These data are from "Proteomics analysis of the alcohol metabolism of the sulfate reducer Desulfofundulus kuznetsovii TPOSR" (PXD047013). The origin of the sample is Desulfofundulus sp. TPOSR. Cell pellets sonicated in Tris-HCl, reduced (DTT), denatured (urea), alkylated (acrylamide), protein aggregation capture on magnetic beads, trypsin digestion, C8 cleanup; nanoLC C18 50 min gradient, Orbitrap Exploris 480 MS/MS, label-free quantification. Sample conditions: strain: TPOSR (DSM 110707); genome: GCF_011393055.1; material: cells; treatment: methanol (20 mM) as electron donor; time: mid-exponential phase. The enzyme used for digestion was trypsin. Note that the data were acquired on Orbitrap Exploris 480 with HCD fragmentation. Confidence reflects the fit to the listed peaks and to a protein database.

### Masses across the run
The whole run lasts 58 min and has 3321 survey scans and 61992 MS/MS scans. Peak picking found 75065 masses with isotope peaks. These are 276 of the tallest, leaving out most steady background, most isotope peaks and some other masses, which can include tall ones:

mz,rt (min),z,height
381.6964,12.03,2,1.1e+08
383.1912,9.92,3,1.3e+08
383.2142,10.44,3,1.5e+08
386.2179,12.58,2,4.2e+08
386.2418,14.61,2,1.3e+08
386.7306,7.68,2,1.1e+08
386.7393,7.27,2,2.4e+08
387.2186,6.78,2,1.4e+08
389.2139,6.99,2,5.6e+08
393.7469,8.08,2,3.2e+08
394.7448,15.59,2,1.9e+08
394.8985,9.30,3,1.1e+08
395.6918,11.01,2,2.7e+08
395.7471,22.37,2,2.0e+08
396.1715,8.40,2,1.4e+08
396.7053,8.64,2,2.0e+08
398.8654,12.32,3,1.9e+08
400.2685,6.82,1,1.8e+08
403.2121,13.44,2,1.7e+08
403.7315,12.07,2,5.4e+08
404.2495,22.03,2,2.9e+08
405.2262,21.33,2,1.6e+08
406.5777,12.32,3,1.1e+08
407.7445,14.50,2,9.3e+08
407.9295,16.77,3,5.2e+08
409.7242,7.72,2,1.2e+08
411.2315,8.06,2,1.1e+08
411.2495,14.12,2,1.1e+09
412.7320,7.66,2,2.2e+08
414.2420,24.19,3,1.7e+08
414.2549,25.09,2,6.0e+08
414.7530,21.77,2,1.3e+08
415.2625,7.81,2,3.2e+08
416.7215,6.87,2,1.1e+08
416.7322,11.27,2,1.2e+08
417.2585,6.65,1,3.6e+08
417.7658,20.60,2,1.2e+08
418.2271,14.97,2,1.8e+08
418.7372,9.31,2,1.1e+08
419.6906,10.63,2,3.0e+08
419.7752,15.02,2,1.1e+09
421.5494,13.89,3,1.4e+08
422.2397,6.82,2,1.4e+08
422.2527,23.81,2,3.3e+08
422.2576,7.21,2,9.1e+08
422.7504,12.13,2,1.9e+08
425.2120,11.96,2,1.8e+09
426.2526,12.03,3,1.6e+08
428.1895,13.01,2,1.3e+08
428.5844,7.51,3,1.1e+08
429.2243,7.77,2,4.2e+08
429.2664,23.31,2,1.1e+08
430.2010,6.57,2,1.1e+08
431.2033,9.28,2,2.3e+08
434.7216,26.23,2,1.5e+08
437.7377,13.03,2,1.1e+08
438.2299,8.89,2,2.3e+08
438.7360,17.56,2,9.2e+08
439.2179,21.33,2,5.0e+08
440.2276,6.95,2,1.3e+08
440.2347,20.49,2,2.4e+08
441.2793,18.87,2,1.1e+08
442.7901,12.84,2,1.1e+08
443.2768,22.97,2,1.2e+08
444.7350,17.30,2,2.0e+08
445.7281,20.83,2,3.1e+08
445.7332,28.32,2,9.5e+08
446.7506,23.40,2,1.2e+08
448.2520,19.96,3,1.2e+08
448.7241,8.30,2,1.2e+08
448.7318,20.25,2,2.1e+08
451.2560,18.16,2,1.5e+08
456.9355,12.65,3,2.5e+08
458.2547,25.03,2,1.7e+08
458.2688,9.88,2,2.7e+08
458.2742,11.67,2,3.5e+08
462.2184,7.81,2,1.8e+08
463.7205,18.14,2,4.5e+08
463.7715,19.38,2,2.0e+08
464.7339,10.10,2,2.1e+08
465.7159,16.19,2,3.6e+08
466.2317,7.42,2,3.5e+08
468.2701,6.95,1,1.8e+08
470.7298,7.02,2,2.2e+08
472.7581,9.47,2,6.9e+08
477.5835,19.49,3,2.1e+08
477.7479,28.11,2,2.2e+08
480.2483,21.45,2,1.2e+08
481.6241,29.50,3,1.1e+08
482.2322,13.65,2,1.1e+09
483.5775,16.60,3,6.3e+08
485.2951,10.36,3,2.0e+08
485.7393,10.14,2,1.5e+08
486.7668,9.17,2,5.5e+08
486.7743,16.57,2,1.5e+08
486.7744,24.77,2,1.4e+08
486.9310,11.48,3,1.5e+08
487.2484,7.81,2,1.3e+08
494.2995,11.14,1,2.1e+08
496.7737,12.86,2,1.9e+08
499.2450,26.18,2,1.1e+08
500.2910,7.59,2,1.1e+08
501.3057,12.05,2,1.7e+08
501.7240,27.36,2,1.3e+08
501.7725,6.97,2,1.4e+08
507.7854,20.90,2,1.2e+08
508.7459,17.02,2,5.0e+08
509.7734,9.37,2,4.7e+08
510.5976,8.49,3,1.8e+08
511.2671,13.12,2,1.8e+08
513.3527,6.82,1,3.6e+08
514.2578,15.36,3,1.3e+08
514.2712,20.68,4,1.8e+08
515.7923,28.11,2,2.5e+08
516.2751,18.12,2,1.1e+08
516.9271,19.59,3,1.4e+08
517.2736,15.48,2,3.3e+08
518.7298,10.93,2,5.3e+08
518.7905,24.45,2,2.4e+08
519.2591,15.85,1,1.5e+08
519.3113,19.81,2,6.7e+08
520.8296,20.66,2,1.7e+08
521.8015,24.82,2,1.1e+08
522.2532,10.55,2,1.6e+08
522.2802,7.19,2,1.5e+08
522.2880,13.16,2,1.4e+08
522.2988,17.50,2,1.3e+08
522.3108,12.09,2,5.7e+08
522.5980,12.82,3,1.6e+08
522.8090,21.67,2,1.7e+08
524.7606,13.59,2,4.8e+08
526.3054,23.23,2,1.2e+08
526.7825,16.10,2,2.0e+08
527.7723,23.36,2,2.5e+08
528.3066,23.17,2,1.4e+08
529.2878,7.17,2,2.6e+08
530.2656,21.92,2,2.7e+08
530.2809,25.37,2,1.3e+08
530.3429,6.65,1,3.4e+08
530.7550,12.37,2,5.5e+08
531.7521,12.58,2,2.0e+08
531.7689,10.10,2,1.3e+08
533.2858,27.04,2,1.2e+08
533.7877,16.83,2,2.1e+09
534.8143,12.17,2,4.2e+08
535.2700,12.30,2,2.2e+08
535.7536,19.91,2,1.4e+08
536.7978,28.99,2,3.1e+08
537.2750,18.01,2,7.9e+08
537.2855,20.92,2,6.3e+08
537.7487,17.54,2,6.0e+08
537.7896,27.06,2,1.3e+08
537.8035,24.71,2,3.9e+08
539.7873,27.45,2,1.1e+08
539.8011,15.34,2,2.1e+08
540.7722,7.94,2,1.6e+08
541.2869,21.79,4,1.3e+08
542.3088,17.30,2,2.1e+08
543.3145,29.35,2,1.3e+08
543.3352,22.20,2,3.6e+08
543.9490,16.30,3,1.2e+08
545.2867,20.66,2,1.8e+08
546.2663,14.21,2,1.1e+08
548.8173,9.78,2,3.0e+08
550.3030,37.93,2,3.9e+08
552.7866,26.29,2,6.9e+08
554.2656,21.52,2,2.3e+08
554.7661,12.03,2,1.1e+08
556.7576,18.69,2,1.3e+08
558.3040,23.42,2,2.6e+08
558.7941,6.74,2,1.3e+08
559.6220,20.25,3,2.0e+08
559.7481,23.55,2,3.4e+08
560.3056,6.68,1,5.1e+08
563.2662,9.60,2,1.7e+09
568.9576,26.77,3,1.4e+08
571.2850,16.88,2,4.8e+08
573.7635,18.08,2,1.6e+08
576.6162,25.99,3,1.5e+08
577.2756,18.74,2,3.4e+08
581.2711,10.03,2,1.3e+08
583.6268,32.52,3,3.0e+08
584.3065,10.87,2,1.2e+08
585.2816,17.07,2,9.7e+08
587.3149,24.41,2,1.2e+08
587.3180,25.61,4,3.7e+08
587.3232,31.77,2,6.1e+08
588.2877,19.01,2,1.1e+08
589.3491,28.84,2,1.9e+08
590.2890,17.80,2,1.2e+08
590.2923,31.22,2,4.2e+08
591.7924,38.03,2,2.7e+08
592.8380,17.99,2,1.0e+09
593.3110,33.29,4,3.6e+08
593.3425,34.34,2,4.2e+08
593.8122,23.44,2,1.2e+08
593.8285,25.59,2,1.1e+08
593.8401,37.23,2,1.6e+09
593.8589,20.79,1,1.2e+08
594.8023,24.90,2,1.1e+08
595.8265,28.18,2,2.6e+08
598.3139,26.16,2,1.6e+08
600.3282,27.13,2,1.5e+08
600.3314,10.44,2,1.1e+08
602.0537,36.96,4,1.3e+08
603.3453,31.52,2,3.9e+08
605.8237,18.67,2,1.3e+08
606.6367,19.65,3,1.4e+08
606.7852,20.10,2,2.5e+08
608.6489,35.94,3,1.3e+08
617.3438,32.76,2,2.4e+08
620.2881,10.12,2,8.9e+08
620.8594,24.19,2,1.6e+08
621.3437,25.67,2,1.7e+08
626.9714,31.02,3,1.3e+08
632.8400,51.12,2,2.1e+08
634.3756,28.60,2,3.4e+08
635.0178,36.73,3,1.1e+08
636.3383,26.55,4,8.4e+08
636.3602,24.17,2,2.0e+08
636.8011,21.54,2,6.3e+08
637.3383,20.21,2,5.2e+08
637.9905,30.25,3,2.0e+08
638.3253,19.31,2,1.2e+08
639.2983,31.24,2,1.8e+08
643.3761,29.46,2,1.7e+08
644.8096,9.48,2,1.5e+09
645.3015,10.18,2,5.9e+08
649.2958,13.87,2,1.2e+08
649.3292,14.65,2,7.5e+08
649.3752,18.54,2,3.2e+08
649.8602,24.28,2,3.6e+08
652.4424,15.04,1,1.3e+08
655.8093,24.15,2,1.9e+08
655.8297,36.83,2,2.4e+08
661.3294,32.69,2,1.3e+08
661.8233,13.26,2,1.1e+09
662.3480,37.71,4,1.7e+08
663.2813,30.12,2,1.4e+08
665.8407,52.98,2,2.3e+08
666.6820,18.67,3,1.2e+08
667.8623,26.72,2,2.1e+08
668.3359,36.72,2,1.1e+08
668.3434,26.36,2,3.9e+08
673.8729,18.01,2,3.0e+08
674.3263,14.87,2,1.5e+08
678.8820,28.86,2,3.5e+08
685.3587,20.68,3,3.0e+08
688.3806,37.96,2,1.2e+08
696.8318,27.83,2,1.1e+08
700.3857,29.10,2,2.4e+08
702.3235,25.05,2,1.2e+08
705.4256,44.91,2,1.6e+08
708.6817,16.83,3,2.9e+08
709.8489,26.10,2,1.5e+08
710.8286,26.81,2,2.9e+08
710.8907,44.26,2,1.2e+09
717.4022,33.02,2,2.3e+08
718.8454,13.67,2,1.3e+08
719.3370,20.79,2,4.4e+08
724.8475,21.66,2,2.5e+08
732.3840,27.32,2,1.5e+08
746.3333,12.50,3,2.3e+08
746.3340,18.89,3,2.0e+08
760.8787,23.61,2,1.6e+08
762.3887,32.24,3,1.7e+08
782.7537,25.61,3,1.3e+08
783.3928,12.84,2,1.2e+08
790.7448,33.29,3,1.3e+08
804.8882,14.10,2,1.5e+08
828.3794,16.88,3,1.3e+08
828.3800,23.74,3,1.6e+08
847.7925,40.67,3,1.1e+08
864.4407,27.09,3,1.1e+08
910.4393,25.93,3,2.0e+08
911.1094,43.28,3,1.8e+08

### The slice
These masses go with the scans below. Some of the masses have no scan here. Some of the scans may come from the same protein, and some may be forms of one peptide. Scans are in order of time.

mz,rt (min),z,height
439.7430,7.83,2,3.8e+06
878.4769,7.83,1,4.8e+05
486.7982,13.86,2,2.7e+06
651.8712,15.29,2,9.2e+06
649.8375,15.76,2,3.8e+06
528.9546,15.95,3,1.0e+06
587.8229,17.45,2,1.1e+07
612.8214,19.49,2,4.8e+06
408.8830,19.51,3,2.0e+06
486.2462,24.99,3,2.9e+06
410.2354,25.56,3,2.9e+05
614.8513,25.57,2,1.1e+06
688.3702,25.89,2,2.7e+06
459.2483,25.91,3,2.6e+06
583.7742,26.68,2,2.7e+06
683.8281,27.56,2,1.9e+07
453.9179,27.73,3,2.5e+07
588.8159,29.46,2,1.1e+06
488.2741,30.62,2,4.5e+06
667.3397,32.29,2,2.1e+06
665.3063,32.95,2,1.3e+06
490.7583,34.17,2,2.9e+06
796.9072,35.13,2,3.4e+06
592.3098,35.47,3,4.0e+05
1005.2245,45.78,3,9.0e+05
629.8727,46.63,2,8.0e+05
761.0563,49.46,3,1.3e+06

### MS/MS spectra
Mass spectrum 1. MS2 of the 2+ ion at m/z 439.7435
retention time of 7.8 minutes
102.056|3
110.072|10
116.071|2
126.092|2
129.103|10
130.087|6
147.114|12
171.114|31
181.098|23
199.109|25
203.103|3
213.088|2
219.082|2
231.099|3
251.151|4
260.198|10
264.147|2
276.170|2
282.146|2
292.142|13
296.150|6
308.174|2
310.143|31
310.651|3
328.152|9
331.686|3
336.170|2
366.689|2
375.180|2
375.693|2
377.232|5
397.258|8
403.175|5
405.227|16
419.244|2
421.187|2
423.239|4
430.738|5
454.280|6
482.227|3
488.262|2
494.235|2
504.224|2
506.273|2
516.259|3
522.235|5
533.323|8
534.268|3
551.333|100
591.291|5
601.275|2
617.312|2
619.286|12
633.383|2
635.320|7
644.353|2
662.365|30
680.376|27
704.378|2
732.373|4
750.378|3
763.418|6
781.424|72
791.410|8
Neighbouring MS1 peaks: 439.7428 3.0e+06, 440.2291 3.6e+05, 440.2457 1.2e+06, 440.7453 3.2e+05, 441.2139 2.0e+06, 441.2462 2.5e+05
Likeliest peptide: PTEPGHLK
ID confidence: 99%
Protein: NAD(P)H-flavin reductase (SAMN02745219_00969, A0A1M6DM10, Desulfofundulus thermosubterraneus)
Fragment matches: 102.06 immonium E | 110.07 immonium H | 129.10 y1-H2O | 130.09 y1-NH3 | 147.11 y1 | 171.11 a2 | 181.10 b2-H2O | 199.11 b2 | 203.10 TE-CO internal | 213.09 TE-H2O internal | 231.10 TE internal | 251.15 HL internal | 260.20 y2 | 276.17 y5++ | 292.14 PGH internal | 308.17 GHL internal | 310.14 b6++ | 328.15 b3 | 331.69 y6-H2O++ | 366.69 b7++ | 397.26 y3 | 405.23 PGHL internal | 421.19 EPGH internal | 430.74 p-H2O++ | 454.28 y4 | 482.23 b5 | 551.33 y5 | 591.29 a6 | 601.28 b6-H2O | 619.29 b6 | 662.37 y6-H2O | 680.38 y6 | 704.38 a7 | 732.37 b7 | 763.42 y7-H2O | 781.42 y7

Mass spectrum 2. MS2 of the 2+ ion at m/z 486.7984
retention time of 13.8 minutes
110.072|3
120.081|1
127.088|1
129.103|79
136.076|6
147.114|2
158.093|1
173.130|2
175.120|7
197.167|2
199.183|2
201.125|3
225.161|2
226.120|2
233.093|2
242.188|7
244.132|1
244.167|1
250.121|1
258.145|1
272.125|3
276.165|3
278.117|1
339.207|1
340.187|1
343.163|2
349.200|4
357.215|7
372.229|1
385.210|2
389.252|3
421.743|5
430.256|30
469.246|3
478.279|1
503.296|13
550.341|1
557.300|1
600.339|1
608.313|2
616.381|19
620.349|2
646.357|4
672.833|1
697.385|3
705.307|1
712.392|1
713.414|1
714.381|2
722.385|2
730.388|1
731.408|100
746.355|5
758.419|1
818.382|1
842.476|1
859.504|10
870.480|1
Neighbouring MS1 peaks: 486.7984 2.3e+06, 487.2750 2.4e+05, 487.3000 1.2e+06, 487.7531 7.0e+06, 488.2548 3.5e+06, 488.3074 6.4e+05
Likeliest peptide: LKDINITR
ID confidence: 99%
Protein: DNA-binding transcriptional regulator, LysR family (SAMN02745219_01473, A0A1M6FHP0, Desulfofundulus thermosubterraneus)
Fragment matches: 158.09 y1-NH3 | 175.12 y1 | 225.16 b2-NH3 | 242.19 b2 | 244.13 KD internal | 276.17 y2 | 339.21 b3-H2O | 340.19 b3-NH3 | 343.16 DIN internal | 357.22 b3 | 372.23 y3-NH3 | 389.25 y3 | 421.74 y7-NH3++ | 430.26 y7++ | 503.30 y4 | 616.38 y5 | 714.38 y6-NH3 | 731.41 y6 | 842.48 y7-NH3 | 859.50 y7

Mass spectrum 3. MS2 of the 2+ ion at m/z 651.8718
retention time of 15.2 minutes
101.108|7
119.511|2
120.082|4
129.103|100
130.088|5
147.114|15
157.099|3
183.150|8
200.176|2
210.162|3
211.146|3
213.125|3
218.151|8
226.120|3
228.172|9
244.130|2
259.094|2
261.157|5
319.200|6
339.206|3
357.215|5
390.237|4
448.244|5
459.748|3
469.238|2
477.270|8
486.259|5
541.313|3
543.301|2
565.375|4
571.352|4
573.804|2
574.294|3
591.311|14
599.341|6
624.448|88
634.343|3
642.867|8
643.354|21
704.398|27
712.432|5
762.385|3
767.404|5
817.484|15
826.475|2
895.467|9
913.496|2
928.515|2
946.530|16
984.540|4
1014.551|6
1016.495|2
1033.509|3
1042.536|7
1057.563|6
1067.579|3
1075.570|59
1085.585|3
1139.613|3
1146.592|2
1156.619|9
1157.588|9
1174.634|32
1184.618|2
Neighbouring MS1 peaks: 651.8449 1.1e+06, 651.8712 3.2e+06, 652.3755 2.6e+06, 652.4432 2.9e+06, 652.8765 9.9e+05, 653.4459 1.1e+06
Likeliest peptide: KVEEILNSATAK
ID confidence: 99%
Protein: Heterodisulfide reductase subunit B (SAMN02745219_03087, A0A1M6L8S5, Desulfofundulus thermosubterraneus)
Fragment matches: 101.11 a1 | 129.10 y1-H2O | 130.09 y1-NH3 | 147.11 y1 | 200.18 a2 | 210.16 b2-H2O | 211.15 b2-NH3 | 218.15 y2 | 226.12 ATA-H2O internal | 228.17 b2 | 244.13 ATA internal | 259.09 EE internal | 319.20 y3 | 339.21 b3-H2O | 357.22 b3 | 390.24 y4 | 448.24 b8-H2O++ | 469.24 b4-NH3 | 477.27 y5 | 486.26 b4 | 543.30 b10++ | 571.35 a5 | 574.29 y6-NH3 | 591.31 y6 | 599.34 b5 | 642.87 p-H2O++ | 643.35 p-NH3++ | 704.40 y7 | 712.43 b6 | 817.48 y8 | 826.48 b7 | 913.50 b8 | 928.52 y9-H2O | 946.53 y9 | 984.54 b9 | 1057.56 y10-H2O | 1067.58 b10-H2O | 1075.57 y10 | 1085.59 b10 | 1139.61 b11-NH3 | 1156.62 b11 | 1174.63 y11

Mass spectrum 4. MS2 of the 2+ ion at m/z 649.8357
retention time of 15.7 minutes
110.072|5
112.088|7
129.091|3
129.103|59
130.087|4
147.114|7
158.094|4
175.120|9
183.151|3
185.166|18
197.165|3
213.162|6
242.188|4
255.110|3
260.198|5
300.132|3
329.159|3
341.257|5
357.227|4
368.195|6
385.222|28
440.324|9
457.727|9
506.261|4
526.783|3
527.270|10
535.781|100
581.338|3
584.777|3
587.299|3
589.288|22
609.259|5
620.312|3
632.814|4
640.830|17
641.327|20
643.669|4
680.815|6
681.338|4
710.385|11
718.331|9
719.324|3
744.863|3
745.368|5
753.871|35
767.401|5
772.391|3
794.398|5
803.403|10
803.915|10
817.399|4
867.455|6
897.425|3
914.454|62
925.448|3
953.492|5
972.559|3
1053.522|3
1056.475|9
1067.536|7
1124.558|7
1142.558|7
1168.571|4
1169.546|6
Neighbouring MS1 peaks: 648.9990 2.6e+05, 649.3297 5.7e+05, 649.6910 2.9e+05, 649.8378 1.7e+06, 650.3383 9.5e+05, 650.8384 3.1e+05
Likeliest peptide: IDRPVEGWNGR
ID confidence: 99%
Protein: NAD(P)H-flavin reductase (SAMN02745219_00969, A0A1M6DM10, Desulfofundulus thermosubterraneus)
Fragment matches: 112.09 immonium R-NH3 | 158.09 y1-NH3 | 175.12 y1 | 329.16 y3-NH3 | 357.23 a3 | 368.20 b3-NH3 | 385.22 b3 | 457.73 y8++ | 527.27 y9-NH3++ | 535.78 y9++ | 581.34 b5 | 584.78 y10-NH3++ | 589.29 y5 | 640.83 p-H2O++ | 641.33 p-NH3++ | 710.39 b6 | 718.33 y6 | 767.40 b7 | 817.40 y7 | 897.43 y8-NH3 | 914.45 y8 | 953.49 b8 | 1053.52 y9-NH3 | 1067.54 b9 | 1124.56 b10

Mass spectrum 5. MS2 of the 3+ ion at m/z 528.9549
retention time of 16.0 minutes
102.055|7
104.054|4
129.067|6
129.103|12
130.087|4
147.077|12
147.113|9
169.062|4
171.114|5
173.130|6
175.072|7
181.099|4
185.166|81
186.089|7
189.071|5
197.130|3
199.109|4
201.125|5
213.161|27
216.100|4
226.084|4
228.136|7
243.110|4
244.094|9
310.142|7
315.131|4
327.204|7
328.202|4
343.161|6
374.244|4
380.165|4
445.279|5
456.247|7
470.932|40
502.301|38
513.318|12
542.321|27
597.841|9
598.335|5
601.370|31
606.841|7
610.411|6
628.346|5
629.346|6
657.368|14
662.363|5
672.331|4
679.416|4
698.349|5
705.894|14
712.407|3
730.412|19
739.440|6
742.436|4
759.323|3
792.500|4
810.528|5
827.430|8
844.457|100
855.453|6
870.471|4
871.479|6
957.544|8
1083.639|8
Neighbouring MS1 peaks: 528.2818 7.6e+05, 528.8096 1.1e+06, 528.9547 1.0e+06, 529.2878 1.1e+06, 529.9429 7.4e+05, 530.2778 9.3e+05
Likeliest peptide: SSPTEPGHLKFSVAK
ID confidence: 99%
Protein: NAD(P)H-flavin reductase (SAMN02745219_00969, A0A1M6DM10, Desulfofundulus thermosubterraneus)
Fragment matches: 102.06 immonium E | 129.10 y1-H2O | 130.09 y1-NH3 | 147.08 a2 | 147.11 y1 | 175.07 b2 | 201.13 y2-NH3 | 470.93 y13+++ | 542.32 y10++ | 597.84 y11-H2O++ | 598.34 y11-NH3++ | 606.84 y11++ | 657.37 y12++ | 679.42 y6 | 705.89 y13++ | 792.50 y7 | 1083.64 y10

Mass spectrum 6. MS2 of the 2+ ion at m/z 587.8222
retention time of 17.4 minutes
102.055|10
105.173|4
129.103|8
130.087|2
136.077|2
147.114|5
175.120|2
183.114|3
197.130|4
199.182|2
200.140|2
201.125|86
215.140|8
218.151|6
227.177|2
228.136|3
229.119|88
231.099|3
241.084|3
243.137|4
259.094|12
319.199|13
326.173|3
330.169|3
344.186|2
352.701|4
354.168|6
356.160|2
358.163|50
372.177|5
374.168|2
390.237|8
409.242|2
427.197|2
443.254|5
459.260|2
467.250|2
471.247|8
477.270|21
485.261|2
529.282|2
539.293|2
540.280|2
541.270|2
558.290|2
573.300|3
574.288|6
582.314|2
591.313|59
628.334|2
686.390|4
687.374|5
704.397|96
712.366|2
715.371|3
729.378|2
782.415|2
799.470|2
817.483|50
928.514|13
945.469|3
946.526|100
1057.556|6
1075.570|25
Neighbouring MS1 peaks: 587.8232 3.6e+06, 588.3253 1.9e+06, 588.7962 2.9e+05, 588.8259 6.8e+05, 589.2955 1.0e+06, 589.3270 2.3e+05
Relative to scan 3, this peptide measures about 128.10 Da lighter. Shared peaks include scan 3's y3, y4, y5, y6, y7, y8, y9 and y10. Shifted by that mass: that scan's b3 to 229.12 (b2 here), b4 to 358.16 (b3 here), b5 to 471.25 (b4 here).
Likeliest peptide: VEEILNSATAK
ID confidence: 99%
Protein: Heterodisulfide reductase subunit B (SAMN02745219_03087, A0A1M6L8S5, Desulfofundulus thermosubterraneus)
Fragment matches: 102.06 immonium E | 129.10 y1-H2O | 130.09 y1-NH3 | 147.11 y1 | 199.18 IL-CO internal | 200.14 y2-H2O | 201.13 a2 | 215.14 EI-CO internal | 218.15 y2 | 227.18 IL internal | 228.14 LN internal | 229.12 b2 | 231.10 EE-CO internal | 241.08 EE-H2O internal | 243.14 EI internal | 259.09 EE internal | 319.20 y3 | 330.17 a3 | 344.19 y7-NH3++ | 352.70 y7++ | 354.17 EEI-H2O internal | 358.16 b3 | 372.18 EEI internal | 374.17 NSAT internal | 390.24 y4 | 409.24 y8++ | 443.25 a4 | 459.26 y5-H2O | 471.25 b4 | 477.27 y5 | 485.26 EEIL internal | 529.28 y10-H2O++ | 573.30 y6-H2O | 574.29 y6-NH3 | 591.31 y6 | 686.39 y7-H2O | 687.37 y7-NH3 | 704.40 y7 | 799.47 y8-H2O | 817.48 y8 | 928.51 y9-H2O | 946.53 y9 | 1057.56 y10-H2O | 1075.57 y10

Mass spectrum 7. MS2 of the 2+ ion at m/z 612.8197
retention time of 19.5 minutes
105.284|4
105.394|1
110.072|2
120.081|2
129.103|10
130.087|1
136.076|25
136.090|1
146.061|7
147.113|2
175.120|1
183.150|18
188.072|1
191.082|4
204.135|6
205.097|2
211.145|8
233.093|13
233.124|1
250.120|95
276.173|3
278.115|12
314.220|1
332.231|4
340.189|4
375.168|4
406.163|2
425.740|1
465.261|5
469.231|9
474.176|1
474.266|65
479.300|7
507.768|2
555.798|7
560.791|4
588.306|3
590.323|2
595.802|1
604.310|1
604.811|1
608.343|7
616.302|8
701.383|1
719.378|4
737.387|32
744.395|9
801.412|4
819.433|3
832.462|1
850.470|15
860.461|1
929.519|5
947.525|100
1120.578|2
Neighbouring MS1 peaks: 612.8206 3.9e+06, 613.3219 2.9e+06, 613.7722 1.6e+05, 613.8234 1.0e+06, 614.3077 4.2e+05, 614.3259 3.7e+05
Likeliest peptide: NYPIEEFKGK
ID confidence: 99%
Protein: NAD(P)H-flavin reductase (SAMN02745219_00969, A0A1M6DM10, Desulfofundulus thermosubterraneus)
Fragment matches: 120.08 immonium F | 129.10 y1-H2O | 130.09 y1-NH3 | 136.08 immonium Y | 147.11 y1 | 183.15 PI-CO internal | 204.14 y2 | 211.15 PI internal | 250.12 a2 | 276.17 FK internal | 278.12 b2 | 314.22 y3-H2O | 332.23 y3 | 340.19 PIE internal | 375.17 b3 | 406.16 EEF internal | 425.74 y7++ | 465.26 y8-H2O++ | 469.23 PIEE internal | 474.27 y8++ | 479.30 y4 | 555.80 y9++ | 604.31 p-NH3++ | 604.81 p-NH3++ 13C | 608.34 y5 | 616.30 PIEEF internal | 719.38 y6-H2O | 737.39 y6 | 744.40 PIEEFK internal | 832.46 y7-H2O | 850.47 y7 | 929.52 y8-H2O | 947.53 y8

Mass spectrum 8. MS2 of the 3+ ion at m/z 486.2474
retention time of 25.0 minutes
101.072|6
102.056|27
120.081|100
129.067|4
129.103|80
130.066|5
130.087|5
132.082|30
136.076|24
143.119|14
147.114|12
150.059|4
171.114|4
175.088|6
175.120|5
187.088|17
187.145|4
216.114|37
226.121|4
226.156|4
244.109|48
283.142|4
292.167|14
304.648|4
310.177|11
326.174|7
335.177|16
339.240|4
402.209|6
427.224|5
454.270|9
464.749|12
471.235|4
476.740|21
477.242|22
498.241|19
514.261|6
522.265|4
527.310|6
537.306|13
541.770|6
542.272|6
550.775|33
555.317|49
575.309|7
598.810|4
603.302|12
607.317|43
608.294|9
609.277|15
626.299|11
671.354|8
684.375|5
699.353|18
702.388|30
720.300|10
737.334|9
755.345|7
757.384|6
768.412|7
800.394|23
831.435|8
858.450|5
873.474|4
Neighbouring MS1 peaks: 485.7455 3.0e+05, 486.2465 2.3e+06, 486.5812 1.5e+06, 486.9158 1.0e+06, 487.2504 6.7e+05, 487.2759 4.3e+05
Likeliest peptide: GWLGDKTGQGFYK
ID confidence: 99%
Protein: 3-hydroxyacyl-CoA dehydrogenase (SAMN02745219_01818, A0A1M6GSR3, Desulfofundulus thermosubterraneus)
Fragment matches: 101.07 immonium Q | 120.08 immonium F | 129.10 y1-H2O | 130.09 y1-NH3 | 136.08 immonium Y | 143.12 LG-CO internal | 147.11 y1 | 171.11 LG internal | 216.11 a2 | 244.11 b2 | 292.17 y2-H2O | 310.18 y2 | 464.75 y8++ | 522.27 y9++ | 541.77 y10-H2O++ | 542.27 y10-H2O++ 13C | 550.78 y10++ | 598.81 y11-NH3++ | 607.32 y11++ | 699.35 y6 | 800.39 y7

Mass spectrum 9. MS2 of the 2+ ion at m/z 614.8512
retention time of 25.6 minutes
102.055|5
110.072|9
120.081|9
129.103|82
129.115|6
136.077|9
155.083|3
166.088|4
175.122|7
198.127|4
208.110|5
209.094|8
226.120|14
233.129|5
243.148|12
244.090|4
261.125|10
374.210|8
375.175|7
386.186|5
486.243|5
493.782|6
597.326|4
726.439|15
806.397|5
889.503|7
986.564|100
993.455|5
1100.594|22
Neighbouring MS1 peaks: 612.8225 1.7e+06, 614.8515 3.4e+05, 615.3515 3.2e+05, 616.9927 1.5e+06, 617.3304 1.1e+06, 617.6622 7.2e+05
Likeliest peptide: KNPYLPLPMR
ID confidence: 99%
Protein: NAD(P)H-flavin reductase (SAMN02745219_00969, A0A1M6DM10, Desulfofundulus thermosubterraneus)
Fragment matches: 129.12 immonium R | 136.08 immonium Y | 175.12 y1 | 226.12 b2-NH3 | 233.13 PY-CO internal | 243.15 b2 | 261.13 PY internal | 374.21 PYL internal | 386.19 y3-NH3 | 486.24 b4-NH3 | 493.78 y8++ | 726.44 y6 | 889.50 y7 | 986.56 y8 | 1100.59 y9

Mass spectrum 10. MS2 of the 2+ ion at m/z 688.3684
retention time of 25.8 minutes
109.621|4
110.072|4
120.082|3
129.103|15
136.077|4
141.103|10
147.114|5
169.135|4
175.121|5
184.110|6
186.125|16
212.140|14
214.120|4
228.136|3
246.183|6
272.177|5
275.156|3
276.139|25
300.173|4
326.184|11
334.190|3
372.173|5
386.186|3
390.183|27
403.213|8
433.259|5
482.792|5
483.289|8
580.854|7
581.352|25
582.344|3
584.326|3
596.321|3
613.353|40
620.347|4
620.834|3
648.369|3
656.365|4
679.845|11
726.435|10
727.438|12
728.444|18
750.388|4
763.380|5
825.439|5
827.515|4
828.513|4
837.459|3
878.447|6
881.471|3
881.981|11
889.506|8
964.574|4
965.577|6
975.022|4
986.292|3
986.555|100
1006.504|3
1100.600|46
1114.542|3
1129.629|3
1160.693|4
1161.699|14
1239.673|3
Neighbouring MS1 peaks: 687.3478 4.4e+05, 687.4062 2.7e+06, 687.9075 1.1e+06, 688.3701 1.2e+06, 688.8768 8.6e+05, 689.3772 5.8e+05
Against scan 9, the neutral mass is about 147.03 Da heavier. The peaks in common include that scan's y1, y6, y7, y8 and y9. Shifted by that mass: scan 9's b2 to 390.18 (b3 here).
Likeliest peptide: M[Oxidation]KNPYLPLPMR
ID confidence: 99%
Protein: NAD(P)H-flavin reductase (SAMN02745219_00969, A0A1M6DM10, Desulfofundulus thermosubterraneus)
Fragment matches: 136.08 immonium Y | 175.12 y1 | 212.14 b2-CH4SO | 276.14 b2 | 326.18 b3-CH4SO | 372.17 b3-H2O | 386.19 y3-NH3 | 390.18 b3 | 403.21 y3 | 596.32 y5-NH3 | 613.35 y5 | 656.37 p-CH4SO++ | 679.85 p-NH3++ | 726.44 y6 | 763.38 b6 | 889.51 y7 | 986.56 y8 | 1100.60 y9

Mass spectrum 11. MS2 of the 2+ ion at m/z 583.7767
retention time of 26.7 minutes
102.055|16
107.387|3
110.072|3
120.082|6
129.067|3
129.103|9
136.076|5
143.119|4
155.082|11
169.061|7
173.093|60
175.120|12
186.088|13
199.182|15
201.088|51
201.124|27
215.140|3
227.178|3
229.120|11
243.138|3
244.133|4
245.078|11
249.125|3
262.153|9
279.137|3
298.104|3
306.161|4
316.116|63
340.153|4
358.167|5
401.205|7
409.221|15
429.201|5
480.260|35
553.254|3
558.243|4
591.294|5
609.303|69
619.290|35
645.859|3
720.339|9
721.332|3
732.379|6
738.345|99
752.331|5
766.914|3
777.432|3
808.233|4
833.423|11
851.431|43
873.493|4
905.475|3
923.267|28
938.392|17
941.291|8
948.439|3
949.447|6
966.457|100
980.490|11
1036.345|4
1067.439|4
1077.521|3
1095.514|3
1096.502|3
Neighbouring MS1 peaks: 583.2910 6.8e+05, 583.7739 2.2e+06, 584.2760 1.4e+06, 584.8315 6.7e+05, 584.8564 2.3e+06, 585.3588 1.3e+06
Likeliest peptide: AEDLEEAFSR
ID confidence: 90%
Protein: RNA recognition motif. (A.k.a. RRM, RBD, or RNP domain) (SAMN02745219_01467, A0A1M6FHD8, Desulfofundulus thermosubterraneus)
Fragment matches: 102.06 immonium E | 120.08 immonium F | 173.09 a2 | 175.12 y1 | 201.09 b2 | 201.12 DL-CO internal | 215.14 LE-CO internal | 229.12 DL internal | 243.14 LE internal | 245.08 ED internal | 262.15 y2 | 298.10 b3-H2O | 316.12 b3 | 401.21 a4 | 409.22 y3 | 429.20 b4 | 480.26 y4 | 558.24 b5 | 591.29 y5-H2O | 609.30 y5 | 720.34 y6-H2O | 738.35 y6 | 833.42 y7-H2O | 851.43 y7 | 948.44 y8-H2O | 966.46 y8

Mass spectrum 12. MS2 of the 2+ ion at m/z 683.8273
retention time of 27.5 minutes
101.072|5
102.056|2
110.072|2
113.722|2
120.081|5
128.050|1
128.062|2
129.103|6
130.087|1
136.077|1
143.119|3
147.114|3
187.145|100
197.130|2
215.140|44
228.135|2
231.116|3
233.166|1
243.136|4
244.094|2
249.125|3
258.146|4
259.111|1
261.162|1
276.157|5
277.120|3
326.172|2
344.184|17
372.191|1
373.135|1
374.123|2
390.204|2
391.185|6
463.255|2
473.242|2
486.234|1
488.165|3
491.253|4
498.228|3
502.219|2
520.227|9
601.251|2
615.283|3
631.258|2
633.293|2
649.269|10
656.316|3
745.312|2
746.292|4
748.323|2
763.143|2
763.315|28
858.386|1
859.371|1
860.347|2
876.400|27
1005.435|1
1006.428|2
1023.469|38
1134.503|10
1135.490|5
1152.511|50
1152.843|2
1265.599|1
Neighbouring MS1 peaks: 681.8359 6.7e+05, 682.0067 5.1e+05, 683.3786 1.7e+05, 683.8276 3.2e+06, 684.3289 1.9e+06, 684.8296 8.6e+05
Likeliest peptide: TLEFLNEEDEK
ID confidence: 99%
Protein: NAD(P)H-flavin reductase (SAMN02745219_00969, A0A1M6DM10, Desulfofundulus thermosubterraneus)
Fragment matches: 102.06 immonium E | 120.08 immonium F | 129.10 y1-H2O | 130.09 y1-NH3 | 147.11 y1 | 187.15 a2 | 197.13 b2-H2O | 215.14 b2 | 228.14 LN internal | 233.17 FL-CO internal | 243.14 LE internal | 244.09 NE internal | 249.13 EF-CO internal | 258.15 y2-H2O | 259.11 EF-H2O internal | 261.16 FL internal | 276.16 y2 | 277.12 EF internal | 326.17 b3-H2O | 344.18 b3 | 372.19 LEF-H2O internal | 373.14 NEE internal | 374.12 EED internal | 390.20 LEF internal | 391.19 y3 | 463.26 a4 | 473.24 b4-H2O | 488.17 NEED internal | 491.25 b4 | 502.22 y4-H2O | 520.23 y4 | 631.26 y5-H2O | 649.27 y5 | 746.29 y6-NH3 | 763.32 y6 | 858.39 y7-H2O | 859.37 y7-NH3 | 876.40 y7 | 1023.47 y8 | 1134.50 y9-H2O | 1135.49 y9-NH3 | 1152.51 y9 | 1265.60 y10

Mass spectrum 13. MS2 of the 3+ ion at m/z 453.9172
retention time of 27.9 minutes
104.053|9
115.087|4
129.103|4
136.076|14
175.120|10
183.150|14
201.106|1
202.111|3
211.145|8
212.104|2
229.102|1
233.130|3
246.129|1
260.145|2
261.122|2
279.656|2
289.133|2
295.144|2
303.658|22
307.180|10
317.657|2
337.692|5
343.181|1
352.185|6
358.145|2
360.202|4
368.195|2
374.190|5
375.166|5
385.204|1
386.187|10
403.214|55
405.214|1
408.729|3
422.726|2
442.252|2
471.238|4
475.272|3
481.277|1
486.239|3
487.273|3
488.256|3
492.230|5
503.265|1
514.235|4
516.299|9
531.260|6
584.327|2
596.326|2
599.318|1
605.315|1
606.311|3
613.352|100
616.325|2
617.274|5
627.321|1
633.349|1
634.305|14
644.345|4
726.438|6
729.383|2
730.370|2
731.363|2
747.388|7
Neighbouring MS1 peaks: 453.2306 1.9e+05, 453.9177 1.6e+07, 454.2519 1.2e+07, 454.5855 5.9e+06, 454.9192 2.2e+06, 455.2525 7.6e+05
Against scan 10, the neutral mass is about 15.99 Da lighter. Recurring here: that scan's y1, y3, y5 and y6. Moved by the same mass: that scan's b2 to 260.15, b3 to 374.19, b6 to 747.39.
Likeliest peptide: MKNPYLPLPMR
ID confidence: 99%
Protein: NAD(P)H-flavin reductase (SAMN02745219_00969, A0A1M6DM10, Desulfofundulus thermosubterraneus)
Fragment matches: 104.05 immonium M | 136.08 immonium Y | 175.12 y1 | 183.15 LP-CO internal | 201.11 PM-CO internal | 202.11 y3++ | 211.15 LP internal | 212.10 NP internal | 229.10 PM internal | 233.13 PY-CO internal | 260.15 b2 | 261.12 PY internal | 289.13 y2-NH3 | 307.18 y5++ | 317.66 b5++ | 374.19 b3 | 375.17 NPY internal | 385.20 y3-H2O | 386.19 y3-NH3 | 403.21 y3 | 422.73 b7++ | 471.24 b4 | 488.26 NPYL internal | 503.27 KNPY internal | 516.30 y4 | 596.33 y5-NH3 | 606.31 a5 | 613.35 y5 | 617.27 b5-NH3 | 634.31 b5 | 726.44 y6 | 729.38 b6-H2O | 730.37 b6-NH3 | 747.39 b6

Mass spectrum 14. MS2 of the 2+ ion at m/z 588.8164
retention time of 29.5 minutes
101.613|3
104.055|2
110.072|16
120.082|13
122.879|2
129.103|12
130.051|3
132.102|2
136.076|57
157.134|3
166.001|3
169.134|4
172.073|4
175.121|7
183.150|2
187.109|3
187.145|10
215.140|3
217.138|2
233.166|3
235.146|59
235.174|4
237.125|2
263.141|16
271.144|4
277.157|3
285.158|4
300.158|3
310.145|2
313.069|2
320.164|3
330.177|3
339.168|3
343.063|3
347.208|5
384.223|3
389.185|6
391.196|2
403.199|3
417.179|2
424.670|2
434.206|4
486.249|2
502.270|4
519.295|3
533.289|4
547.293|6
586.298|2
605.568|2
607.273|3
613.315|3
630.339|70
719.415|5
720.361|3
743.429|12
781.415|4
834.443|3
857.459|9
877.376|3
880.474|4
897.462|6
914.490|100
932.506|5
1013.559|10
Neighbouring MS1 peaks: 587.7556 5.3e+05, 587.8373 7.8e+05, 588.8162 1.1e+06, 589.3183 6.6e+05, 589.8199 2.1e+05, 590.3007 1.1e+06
Likeliest peptide: YVGNLPWATR
ID confidence: 99%
Protein: RNA recognition motif. (A.k.a. RRM, RBD, or RNP domain) (SAMN02745219_01467, A0A1M6FHD8, Desulfofundulus thermosubterraneus)
Fragment matches: 136.08 immonium Y | 172.07 GN internal | 175.12 y1 | 235.15 a2 | 263.14 b2 | 271.14 VGN internal | 285.16 GNL internal | 320.16 b3 | 330.18 y3-NH3 | 347.21 y3 | 417.18 b4-NH3 | 434.21 b4 | 519.30 a5 | 533.29 y4 | 547.29 b5 | 613.32 y5-NH3 | 630.34 y5 | 743.43 y6 | 857.46 y7 | 897.46 y8-NH3 | 914.49 y8 | 1013.56 y9

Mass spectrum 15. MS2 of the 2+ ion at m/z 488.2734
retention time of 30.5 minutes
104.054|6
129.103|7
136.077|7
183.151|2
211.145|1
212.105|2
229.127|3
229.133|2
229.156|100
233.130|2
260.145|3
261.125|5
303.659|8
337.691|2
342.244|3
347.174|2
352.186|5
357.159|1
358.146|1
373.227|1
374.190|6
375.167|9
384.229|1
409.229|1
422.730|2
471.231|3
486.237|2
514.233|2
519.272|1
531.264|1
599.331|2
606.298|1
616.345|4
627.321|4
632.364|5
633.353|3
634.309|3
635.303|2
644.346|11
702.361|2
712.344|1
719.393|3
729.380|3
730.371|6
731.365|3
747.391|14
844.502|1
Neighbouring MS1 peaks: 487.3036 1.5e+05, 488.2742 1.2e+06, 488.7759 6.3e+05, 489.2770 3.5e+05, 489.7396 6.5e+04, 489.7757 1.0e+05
Against scan 13, the neutral mass is about 384.20 Da lighter. The peaks in common include scan 13's b2, b3, b5, b6 and b7++. Shifted by that mass: that scan's y5 to 229.16 (y2 here), y6 to 342.24 (y3 here).
Likeliest peptide: MKNPYLPL
ID confidence: 99%
Protein: NAD(P)H-flavin reductase (SAMN02745219_00969, A0A1M6DM10, Desulfofundulus thermosubterraneus)
Fragment matches: 104.05 immonium M | 136.08 immonium Y | 211.15 y2-H2O | 212.11 NP internal | 229.16 y2 | 233.13 PY-CO internal | 260.15 b2 | 261.13 PY internal | 342.24 y3 | 357.16 b3-NH3 | 374.19 b3 | 422.73 b7++ | 634.31 b5 | 729.38 b6-H2O | 730.37 b6-NH3 | 747.39 b6 | 844.50 y7

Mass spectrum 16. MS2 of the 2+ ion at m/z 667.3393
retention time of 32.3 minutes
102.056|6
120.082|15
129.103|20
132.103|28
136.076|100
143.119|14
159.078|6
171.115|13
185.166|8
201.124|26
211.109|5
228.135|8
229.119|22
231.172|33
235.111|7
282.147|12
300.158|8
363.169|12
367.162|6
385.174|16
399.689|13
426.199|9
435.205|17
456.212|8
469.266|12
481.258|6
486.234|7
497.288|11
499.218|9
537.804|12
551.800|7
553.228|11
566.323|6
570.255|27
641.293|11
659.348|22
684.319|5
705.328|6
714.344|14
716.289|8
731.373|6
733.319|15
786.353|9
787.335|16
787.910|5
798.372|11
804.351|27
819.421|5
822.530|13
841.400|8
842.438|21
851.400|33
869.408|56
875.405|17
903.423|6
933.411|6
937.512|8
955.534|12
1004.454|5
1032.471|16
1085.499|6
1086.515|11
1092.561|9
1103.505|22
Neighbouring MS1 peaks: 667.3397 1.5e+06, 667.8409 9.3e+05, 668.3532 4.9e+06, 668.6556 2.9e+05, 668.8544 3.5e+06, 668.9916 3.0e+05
Likeliest peptide: EVAPSAENAYAVI
ID confidence: 99%
Protein: NAD(P)H-flavin reductase (SAMN02745219_00969, A0A1M6DM10, Desulfofundulus thermosubterraneus)
Fragment matches: 102.06 a1 | 132.10 y1 | 136.08 immonium Y | 143.12 VA-CO internal | 159.08 SA internal | 171.12 VA internal | 201.12 a2 | 211.11 b2-H2O | 229.12 b2 | 231.17 y2 | 235.11 AY internal | 282.15 b3-H2O | 300.16 b3 | 385.17 PSAE internal | 499.22 PSAEN internal | 570.26 PSAENA internal | 684.32 b7 | 798.37 b8 | 851.40 b9-H2O | 869.41 b9 | 1032.47 b10 | 1085.50 b11-H2O | 1103.51 b11

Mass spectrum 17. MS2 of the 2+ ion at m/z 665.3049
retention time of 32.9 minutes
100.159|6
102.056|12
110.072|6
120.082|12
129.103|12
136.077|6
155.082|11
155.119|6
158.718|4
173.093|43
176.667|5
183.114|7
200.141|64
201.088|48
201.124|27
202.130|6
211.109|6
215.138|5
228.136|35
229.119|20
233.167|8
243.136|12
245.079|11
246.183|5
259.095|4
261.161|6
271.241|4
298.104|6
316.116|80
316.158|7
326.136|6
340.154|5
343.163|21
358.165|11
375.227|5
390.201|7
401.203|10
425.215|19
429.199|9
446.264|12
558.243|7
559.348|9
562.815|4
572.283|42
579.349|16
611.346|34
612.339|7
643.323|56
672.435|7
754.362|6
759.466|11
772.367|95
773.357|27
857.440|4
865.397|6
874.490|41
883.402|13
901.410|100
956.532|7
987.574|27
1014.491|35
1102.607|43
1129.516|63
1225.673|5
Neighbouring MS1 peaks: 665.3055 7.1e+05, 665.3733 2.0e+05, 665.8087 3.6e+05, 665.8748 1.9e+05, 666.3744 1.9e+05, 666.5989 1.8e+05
Relative to scan 11, the neutral mass is about 163.06 Da heavier. Shared peaks include scan 11's b2, b3, b4 and b5. Moved by the same mass: scan 11's y2 to 425.22 (y3 here), y3 to 572.28 (y4 here), y4 to 643.32 (y5 here), y5 to 772.37 (y6 here), y6 to 901.41 (y7 here).
Likeliest peptide: AEDLEEAFSRY
ID confidence: 99%
Protein: RNA recognition motif. (A.k.a. RRM, RBD, or RNP domain) (SAMN02745219_01467, A0A1M6FHD8, Desulfofundulus thermosubterraneus)
Fragment matches: 102.06 immonium E | 120.08 immonium F | 136.08 immonium Y | 173.09 a2 | 201.09 b2 | 201.12 DL-CO internal | 202.13 DL-CO internal 13C | 215.14 LE-CO internal | 229.12 DL internal | 243.14 LE internal | 245.08 ED internal | 259.10 EE internal | 298.10 b3-H2O | 316.12 b3 | 340.15 EDL-H2O internal | 358.17 EDL internal | 401.20 a4 | 425.22 y3 | 429.20 b4 | 558.24 b5 | 572.28 y4 | 643.32 y5 | 754.36 y6-H2O | 772.37 y6 | 883.40 y7-H2O | 901.41 y7 | 1014.49 y8 | 1129.52 y9

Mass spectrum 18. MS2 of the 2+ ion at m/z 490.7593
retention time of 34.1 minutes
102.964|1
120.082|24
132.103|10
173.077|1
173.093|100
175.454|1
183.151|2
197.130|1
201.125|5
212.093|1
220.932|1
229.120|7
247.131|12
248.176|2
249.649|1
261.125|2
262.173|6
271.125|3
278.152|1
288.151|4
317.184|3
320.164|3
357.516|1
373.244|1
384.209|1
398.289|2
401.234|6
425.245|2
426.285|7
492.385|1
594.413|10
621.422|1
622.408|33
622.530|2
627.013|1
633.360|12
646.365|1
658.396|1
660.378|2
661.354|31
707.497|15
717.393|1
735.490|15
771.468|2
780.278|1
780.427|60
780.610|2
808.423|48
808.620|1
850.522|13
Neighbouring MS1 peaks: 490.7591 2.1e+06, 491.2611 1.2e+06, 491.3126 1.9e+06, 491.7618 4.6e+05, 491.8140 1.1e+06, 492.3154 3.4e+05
Likeliest peptide: MRIPYFPG
ID confidence: 98%
Protein: Heterodisulfide reductase subunit B (SAMN02745219_03087, A0A1M6L8S5, Desulfofundulus thermosubterraneus)
Fragment matches: 120.08 immonium F | 173.09 y2 | 249.65 b4++ | 261.13 PY internal | 271.13 b2-NH3 | 288.15 b2 | 320.16 y3 | 373.24 a3 | 384.21 b3-NH3 | 401.23 b3 | 633.36 a5 | 661.35 b5 | 780.43 a6 | 808.42 b6

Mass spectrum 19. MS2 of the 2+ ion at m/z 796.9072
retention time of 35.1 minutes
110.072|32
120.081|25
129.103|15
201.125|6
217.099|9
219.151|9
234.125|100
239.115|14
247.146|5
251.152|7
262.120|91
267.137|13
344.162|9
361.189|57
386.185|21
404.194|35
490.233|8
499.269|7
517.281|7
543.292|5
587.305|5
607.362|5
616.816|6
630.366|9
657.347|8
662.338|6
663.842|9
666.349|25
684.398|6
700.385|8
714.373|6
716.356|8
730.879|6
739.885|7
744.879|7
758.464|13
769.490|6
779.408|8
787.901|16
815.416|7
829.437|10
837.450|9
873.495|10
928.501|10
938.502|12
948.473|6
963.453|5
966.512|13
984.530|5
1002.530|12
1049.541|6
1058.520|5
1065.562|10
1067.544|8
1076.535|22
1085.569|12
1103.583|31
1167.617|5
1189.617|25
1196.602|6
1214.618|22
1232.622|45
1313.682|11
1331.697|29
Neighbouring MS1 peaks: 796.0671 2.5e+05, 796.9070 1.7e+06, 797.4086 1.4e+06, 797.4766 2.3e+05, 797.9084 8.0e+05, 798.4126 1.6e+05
Likeliest peptide: NFVETEDKLIHTF
ID confidence: 99%
Protein: NAD(P)H-flavin reductase (SAMN02745219_00969, A0A1M6DM10, Desulfofundulus thermosubterraneus)
Fragment matches: 110.07 immonium H | 120.08 immonium F | 219.15 FV-CO internal | 234.13 a2 | 239.12 HT internal | 247.15 FV internal | 251.15 IH internal | 262.12 b2 | 267.14 y2 | 344.16 b3-NH3 | 361.19 b3 | 386.19 y3-H2O | 404.19 y3 | 490.23 b4 | 499.27 y4-H2O | 517.28 y4 | 543.29 y9-H2O++ | 616.82 y10++ | 630.37 y5 | 657.35 y11-H2O++ | 663.84 b11++ | 666.35 y11++ | 714.37 b12++ | 730.88 y12-H2O++ | 739.89 y12++ | 758.46 y6 | 787.90 p-H2O++ | 873.50 y7 | 963.45 b8 | 984.53 y8-H2O | 1002.53 y8 | 1058.52 b9-H2O | 1076.54 b9 | 1085.57 y9-H2O | 1103.58 y9 | 1189.62 b10 | 1214.62 y10-H2O | 1232.62 y10 | 1313.68 y11-H2O | 1331.70 y11

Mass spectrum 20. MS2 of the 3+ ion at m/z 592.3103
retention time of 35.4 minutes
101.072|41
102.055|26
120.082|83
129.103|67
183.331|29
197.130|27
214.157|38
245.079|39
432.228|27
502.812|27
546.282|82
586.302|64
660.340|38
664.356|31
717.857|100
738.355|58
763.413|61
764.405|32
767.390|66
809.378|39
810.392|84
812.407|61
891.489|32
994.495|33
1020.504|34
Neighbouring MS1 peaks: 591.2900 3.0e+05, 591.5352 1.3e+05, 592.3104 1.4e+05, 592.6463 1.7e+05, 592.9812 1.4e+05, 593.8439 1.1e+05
Likeliest peptide: unassigned

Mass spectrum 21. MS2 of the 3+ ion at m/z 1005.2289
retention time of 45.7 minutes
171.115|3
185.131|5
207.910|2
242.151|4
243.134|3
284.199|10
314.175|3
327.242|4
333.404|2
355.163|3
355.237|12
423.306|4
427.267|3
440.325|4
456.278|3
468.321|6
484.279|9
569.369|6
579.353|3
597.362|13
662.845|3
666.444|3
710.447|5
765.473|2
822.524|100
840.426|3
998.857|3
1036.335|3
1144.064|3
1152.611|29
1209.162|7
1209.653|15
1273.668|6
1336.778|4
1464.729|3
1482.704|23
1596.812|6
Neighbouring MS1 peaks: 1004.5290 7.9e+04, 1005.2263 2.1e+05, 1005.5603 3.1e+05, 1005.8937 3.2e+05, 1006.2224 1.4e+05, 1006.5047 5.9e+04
Likeliest peptide: LGLALELPQESLGLDKHYVDPRPLLVGA
ID confidence: 90%
Protein: Heterodisulfide reductase subunit B (SAMN02745219_03087, A0A1M6L8S5, Desulfofundulus thermosubterraneus)
Fragment matches: 171.12 b2 | 185.13 LA internal | 242.15 GLA internal | 243.13 LE internal | 284.20 b3 | 314.18 ALE internal | 327.24 a4 | 355.16 PQE internal | 355.24 b4 | 440.33 a5 | 468.32 b5 | 569.37 y6 | 579.35 b6-H2O | 597.36 b6 | 710.45 b7 | 822.52 y8 | 1152.61 y21++ | 1209.16 y22++ | 1273.67 y23++

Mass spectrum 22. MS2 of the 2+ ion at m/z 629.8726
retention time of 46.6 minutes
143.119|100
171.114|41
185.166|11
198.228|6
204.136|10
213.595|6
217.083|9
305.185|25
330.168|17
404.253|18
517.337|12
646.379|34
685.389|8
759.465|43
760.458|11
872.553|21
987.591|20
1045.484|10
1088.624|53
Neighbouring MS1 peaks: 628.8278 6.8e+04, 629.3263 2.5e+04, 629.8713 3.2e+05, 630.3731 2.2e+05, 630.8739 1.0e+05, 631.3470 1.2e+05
Likeliest peptide: AVTDLIELVTGK
ID confidence: 99%
Protein: DNA-binding transcriptional regulator, LysR family (SAMN02745219_01473, A0A1M6FHP0, Desulfofundulus thermosubterraneus)
Fragment matches: 143.12 a2 | 171.11 b2 | 204.14 y2 | 217.08 TD internal | 305.19 y3 | 330.17 TDL internal | 404.25 y4 | 517.34 y5 | 646.38 y6 | 759.47 y7 | 872.55 y8 | 987.59 y9 | 1088.62 y10

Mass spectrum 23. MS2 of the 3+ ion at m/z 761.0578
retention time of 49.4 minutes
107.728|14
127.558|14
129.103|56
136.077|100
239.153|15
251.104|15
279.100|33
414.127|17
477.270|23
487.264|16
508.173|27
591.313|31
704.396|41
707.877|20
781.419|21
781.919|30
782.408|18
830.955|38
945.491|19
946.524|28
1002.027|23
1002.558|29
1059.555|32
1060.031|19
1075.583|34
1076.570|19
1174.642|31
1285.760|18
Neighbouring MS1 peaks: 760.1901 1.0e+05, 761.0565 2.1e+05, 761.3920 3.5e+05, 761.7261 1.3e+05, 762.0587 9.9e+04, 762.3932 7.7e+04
Compared with scan 3, the neutral mass is about 978.42 Da heavier. The peaks in common include scan 3's y5, y6, y7, y9, y10 and y11.
Likeliest peptide: YDNDLVMQKVEEILNSATAK
ID confidence: 99%
Protein: Heterodisulfide reductase subunit B (SAMN02745219_03087, A0A1M6L8S5, Desulfofundulus thermosubterraneus)
Fragment matches: 129.10 y1-H2O | 136.08 immonium Y | 251.10 a2 | 279.10 b2 | 477.27 y5 | 508.17 b4 | 591.31 y6 | 704.40 y7 | 781.42 y14++ | 781.92 y14++ 13C | 830.96 y15++ | 946.52 y9 | 1002.03 y18++ | 1059.56 y19++ | 1075.58 y10 | 1174.64 y11

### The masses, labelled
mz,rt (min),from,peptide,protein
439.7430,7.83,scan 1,PTEPGHLK,NAD(P)H-flavin reductase (A0A1M6DM10)
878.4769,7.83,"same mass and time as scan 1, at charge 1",PTEPGHLK,NAD(P)H-flavin reductase (A0A1M6DM10)
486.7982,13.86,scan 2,LKDINITR,"DNA-binding transcriptional regulator, LysR family (A0A1M6FHP0)"
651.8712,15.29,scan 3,KVEEILNSATAK,Heterodisulfide reductase subunit B (A0A1M6L8S5)
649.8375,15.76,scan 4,IDRPVEGWNGR,NAD(P)H-flavin reductase (A0A1M6DM10)
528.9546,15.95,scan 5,SSPTEPGHLKFSVAK,NAD(P)H-flavin reductase (A0A1M6DM10)
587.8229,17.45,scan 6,VEEILNSATAK,Heterodisulfide reductase subunit B (A0A1M6L8S5)
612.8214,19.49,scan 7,NYPIEEFKGK,NAD(P)H-flavin reductase (A0A1M6DM10)
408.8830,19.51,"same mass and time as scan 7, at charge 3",NYPIEEFKGK,NAD(P)H-flavin reductase (A0A1M6DM10)
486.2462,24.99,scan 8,GWLGDKTGQGFYK,3-hydroxyacyl-CoA dehydrogenase (A0A1M6GSR3)
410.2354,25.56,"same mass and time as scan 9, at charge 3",KNPYLPLPMR,NAD(P)H-flavin reductase (A0A1M6DM10)
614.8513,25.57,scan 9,KNPYLPLPMR,NAD(P)H-flavin reductase (A0A1M6DM10)
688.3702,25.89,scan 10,M[Oxidation]KNPYLPLPMR,NAD(P)H-flavin reductase (A0A1M6DM10)
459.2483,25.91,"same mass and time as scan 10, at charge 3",M[Oxidation]KNPYLPLPMR,NAD(P)H-flavin reductase (A0A1M6DM10)
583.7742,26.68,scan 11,AEDLEEAFSR,"RNA recognition motif. (A.k.a. RRM, RBD, or RNP domain) (A0A1M6FHD8)"
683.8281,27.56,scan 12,TLEFLNEEDEK,NAD(P)H-flavin reductase (A0A1M6DM10)
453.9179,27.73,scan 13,MKNPYLPLPMR,NAD(P)H-flavin reductase (A0A1M6DM10)
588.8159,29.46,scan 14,YVGNLPWATR,"RNA recognition motif. (A.k.a. RRM, RBD, or RNP domain) (A0A1M6FHD8)"
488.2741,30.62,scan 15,MKNPYLPL,NAD(P)H-flavin reductase (A0A1M6DM10)
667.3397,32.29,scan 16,EVAPSAENAYAVI,NAD(P)H-flavin reductase (A0A1M6DM10)
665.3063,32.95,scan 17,AEDLEEAFSRY,"RNA recognition motif. (A.k.a. RRM, RBD, or RNP domain) (A0A1M6FHD8)"
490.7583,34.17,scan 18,MRIPYFPG,Heterodisulfide reductase subunit B (A0A1M6L8S5)
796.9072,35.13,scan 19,NFVETEDKLIHTF,NAD(P)H-flavin reductase (A0A1M6DM10)
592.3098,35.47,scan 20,unknown,-
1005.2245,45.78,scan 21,LGLALELPQESLGLDKHYVDPRPLLVGA,Heterodisulfide reductase subunit B (A0A1M6L8S5)
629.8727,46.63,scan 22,AVTDLIELVTGK,"DNA-binding transcriptional regulator, LysR family (A0A1M6FHP0)"
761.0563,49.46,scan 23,YDNDLVMQKVEEILNSATAK,Heterodisulfide reductase subunit B (A0A1M6L8S5)

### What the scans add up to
- Scans 1, 4, 5, 7, 9, 10, 12, 13, 15, 16 and 19: 10 peptides of NAD(P)H-flavin reductase (SAMN02745219_00969, A0A1M6DM10, Desulfofundulus thermosubterraneus). These scans cover residues 1-11, 15-38, 64-78, 104-113, 179-189 and 199-211 of its 279 residues.
- Scans 2 and 22: 2 peptides of DNA-binding transcriptional regulator, LysR family (SAMN02745219_01473, A0A1M6FHP0, Desulfofundulus thermosubterraneus). These scans cover residues 81-92 and 259-266 of its 302 residues.
- Scans 3, 6, 18, 21 and 23: 5 peptides of Heterodisulfide reductase subunit B (SAMN02745219_03087, A0A1M6L8S5, Desulfofundulus thermosubterraneus). These scans cover residues 1-8, 199-218 and 260-287 of its 287 residues.
- Scans 11, 14 and 17: 3 peptides of RNA recognition motif. (A.k.a. RRM, RBD, or RNP domain) (SAMN02745219_01467, A0A1M6FHD8, Desulfofundulus thermosubterraneus). These scans cover residues 38-58 of its 117 residues.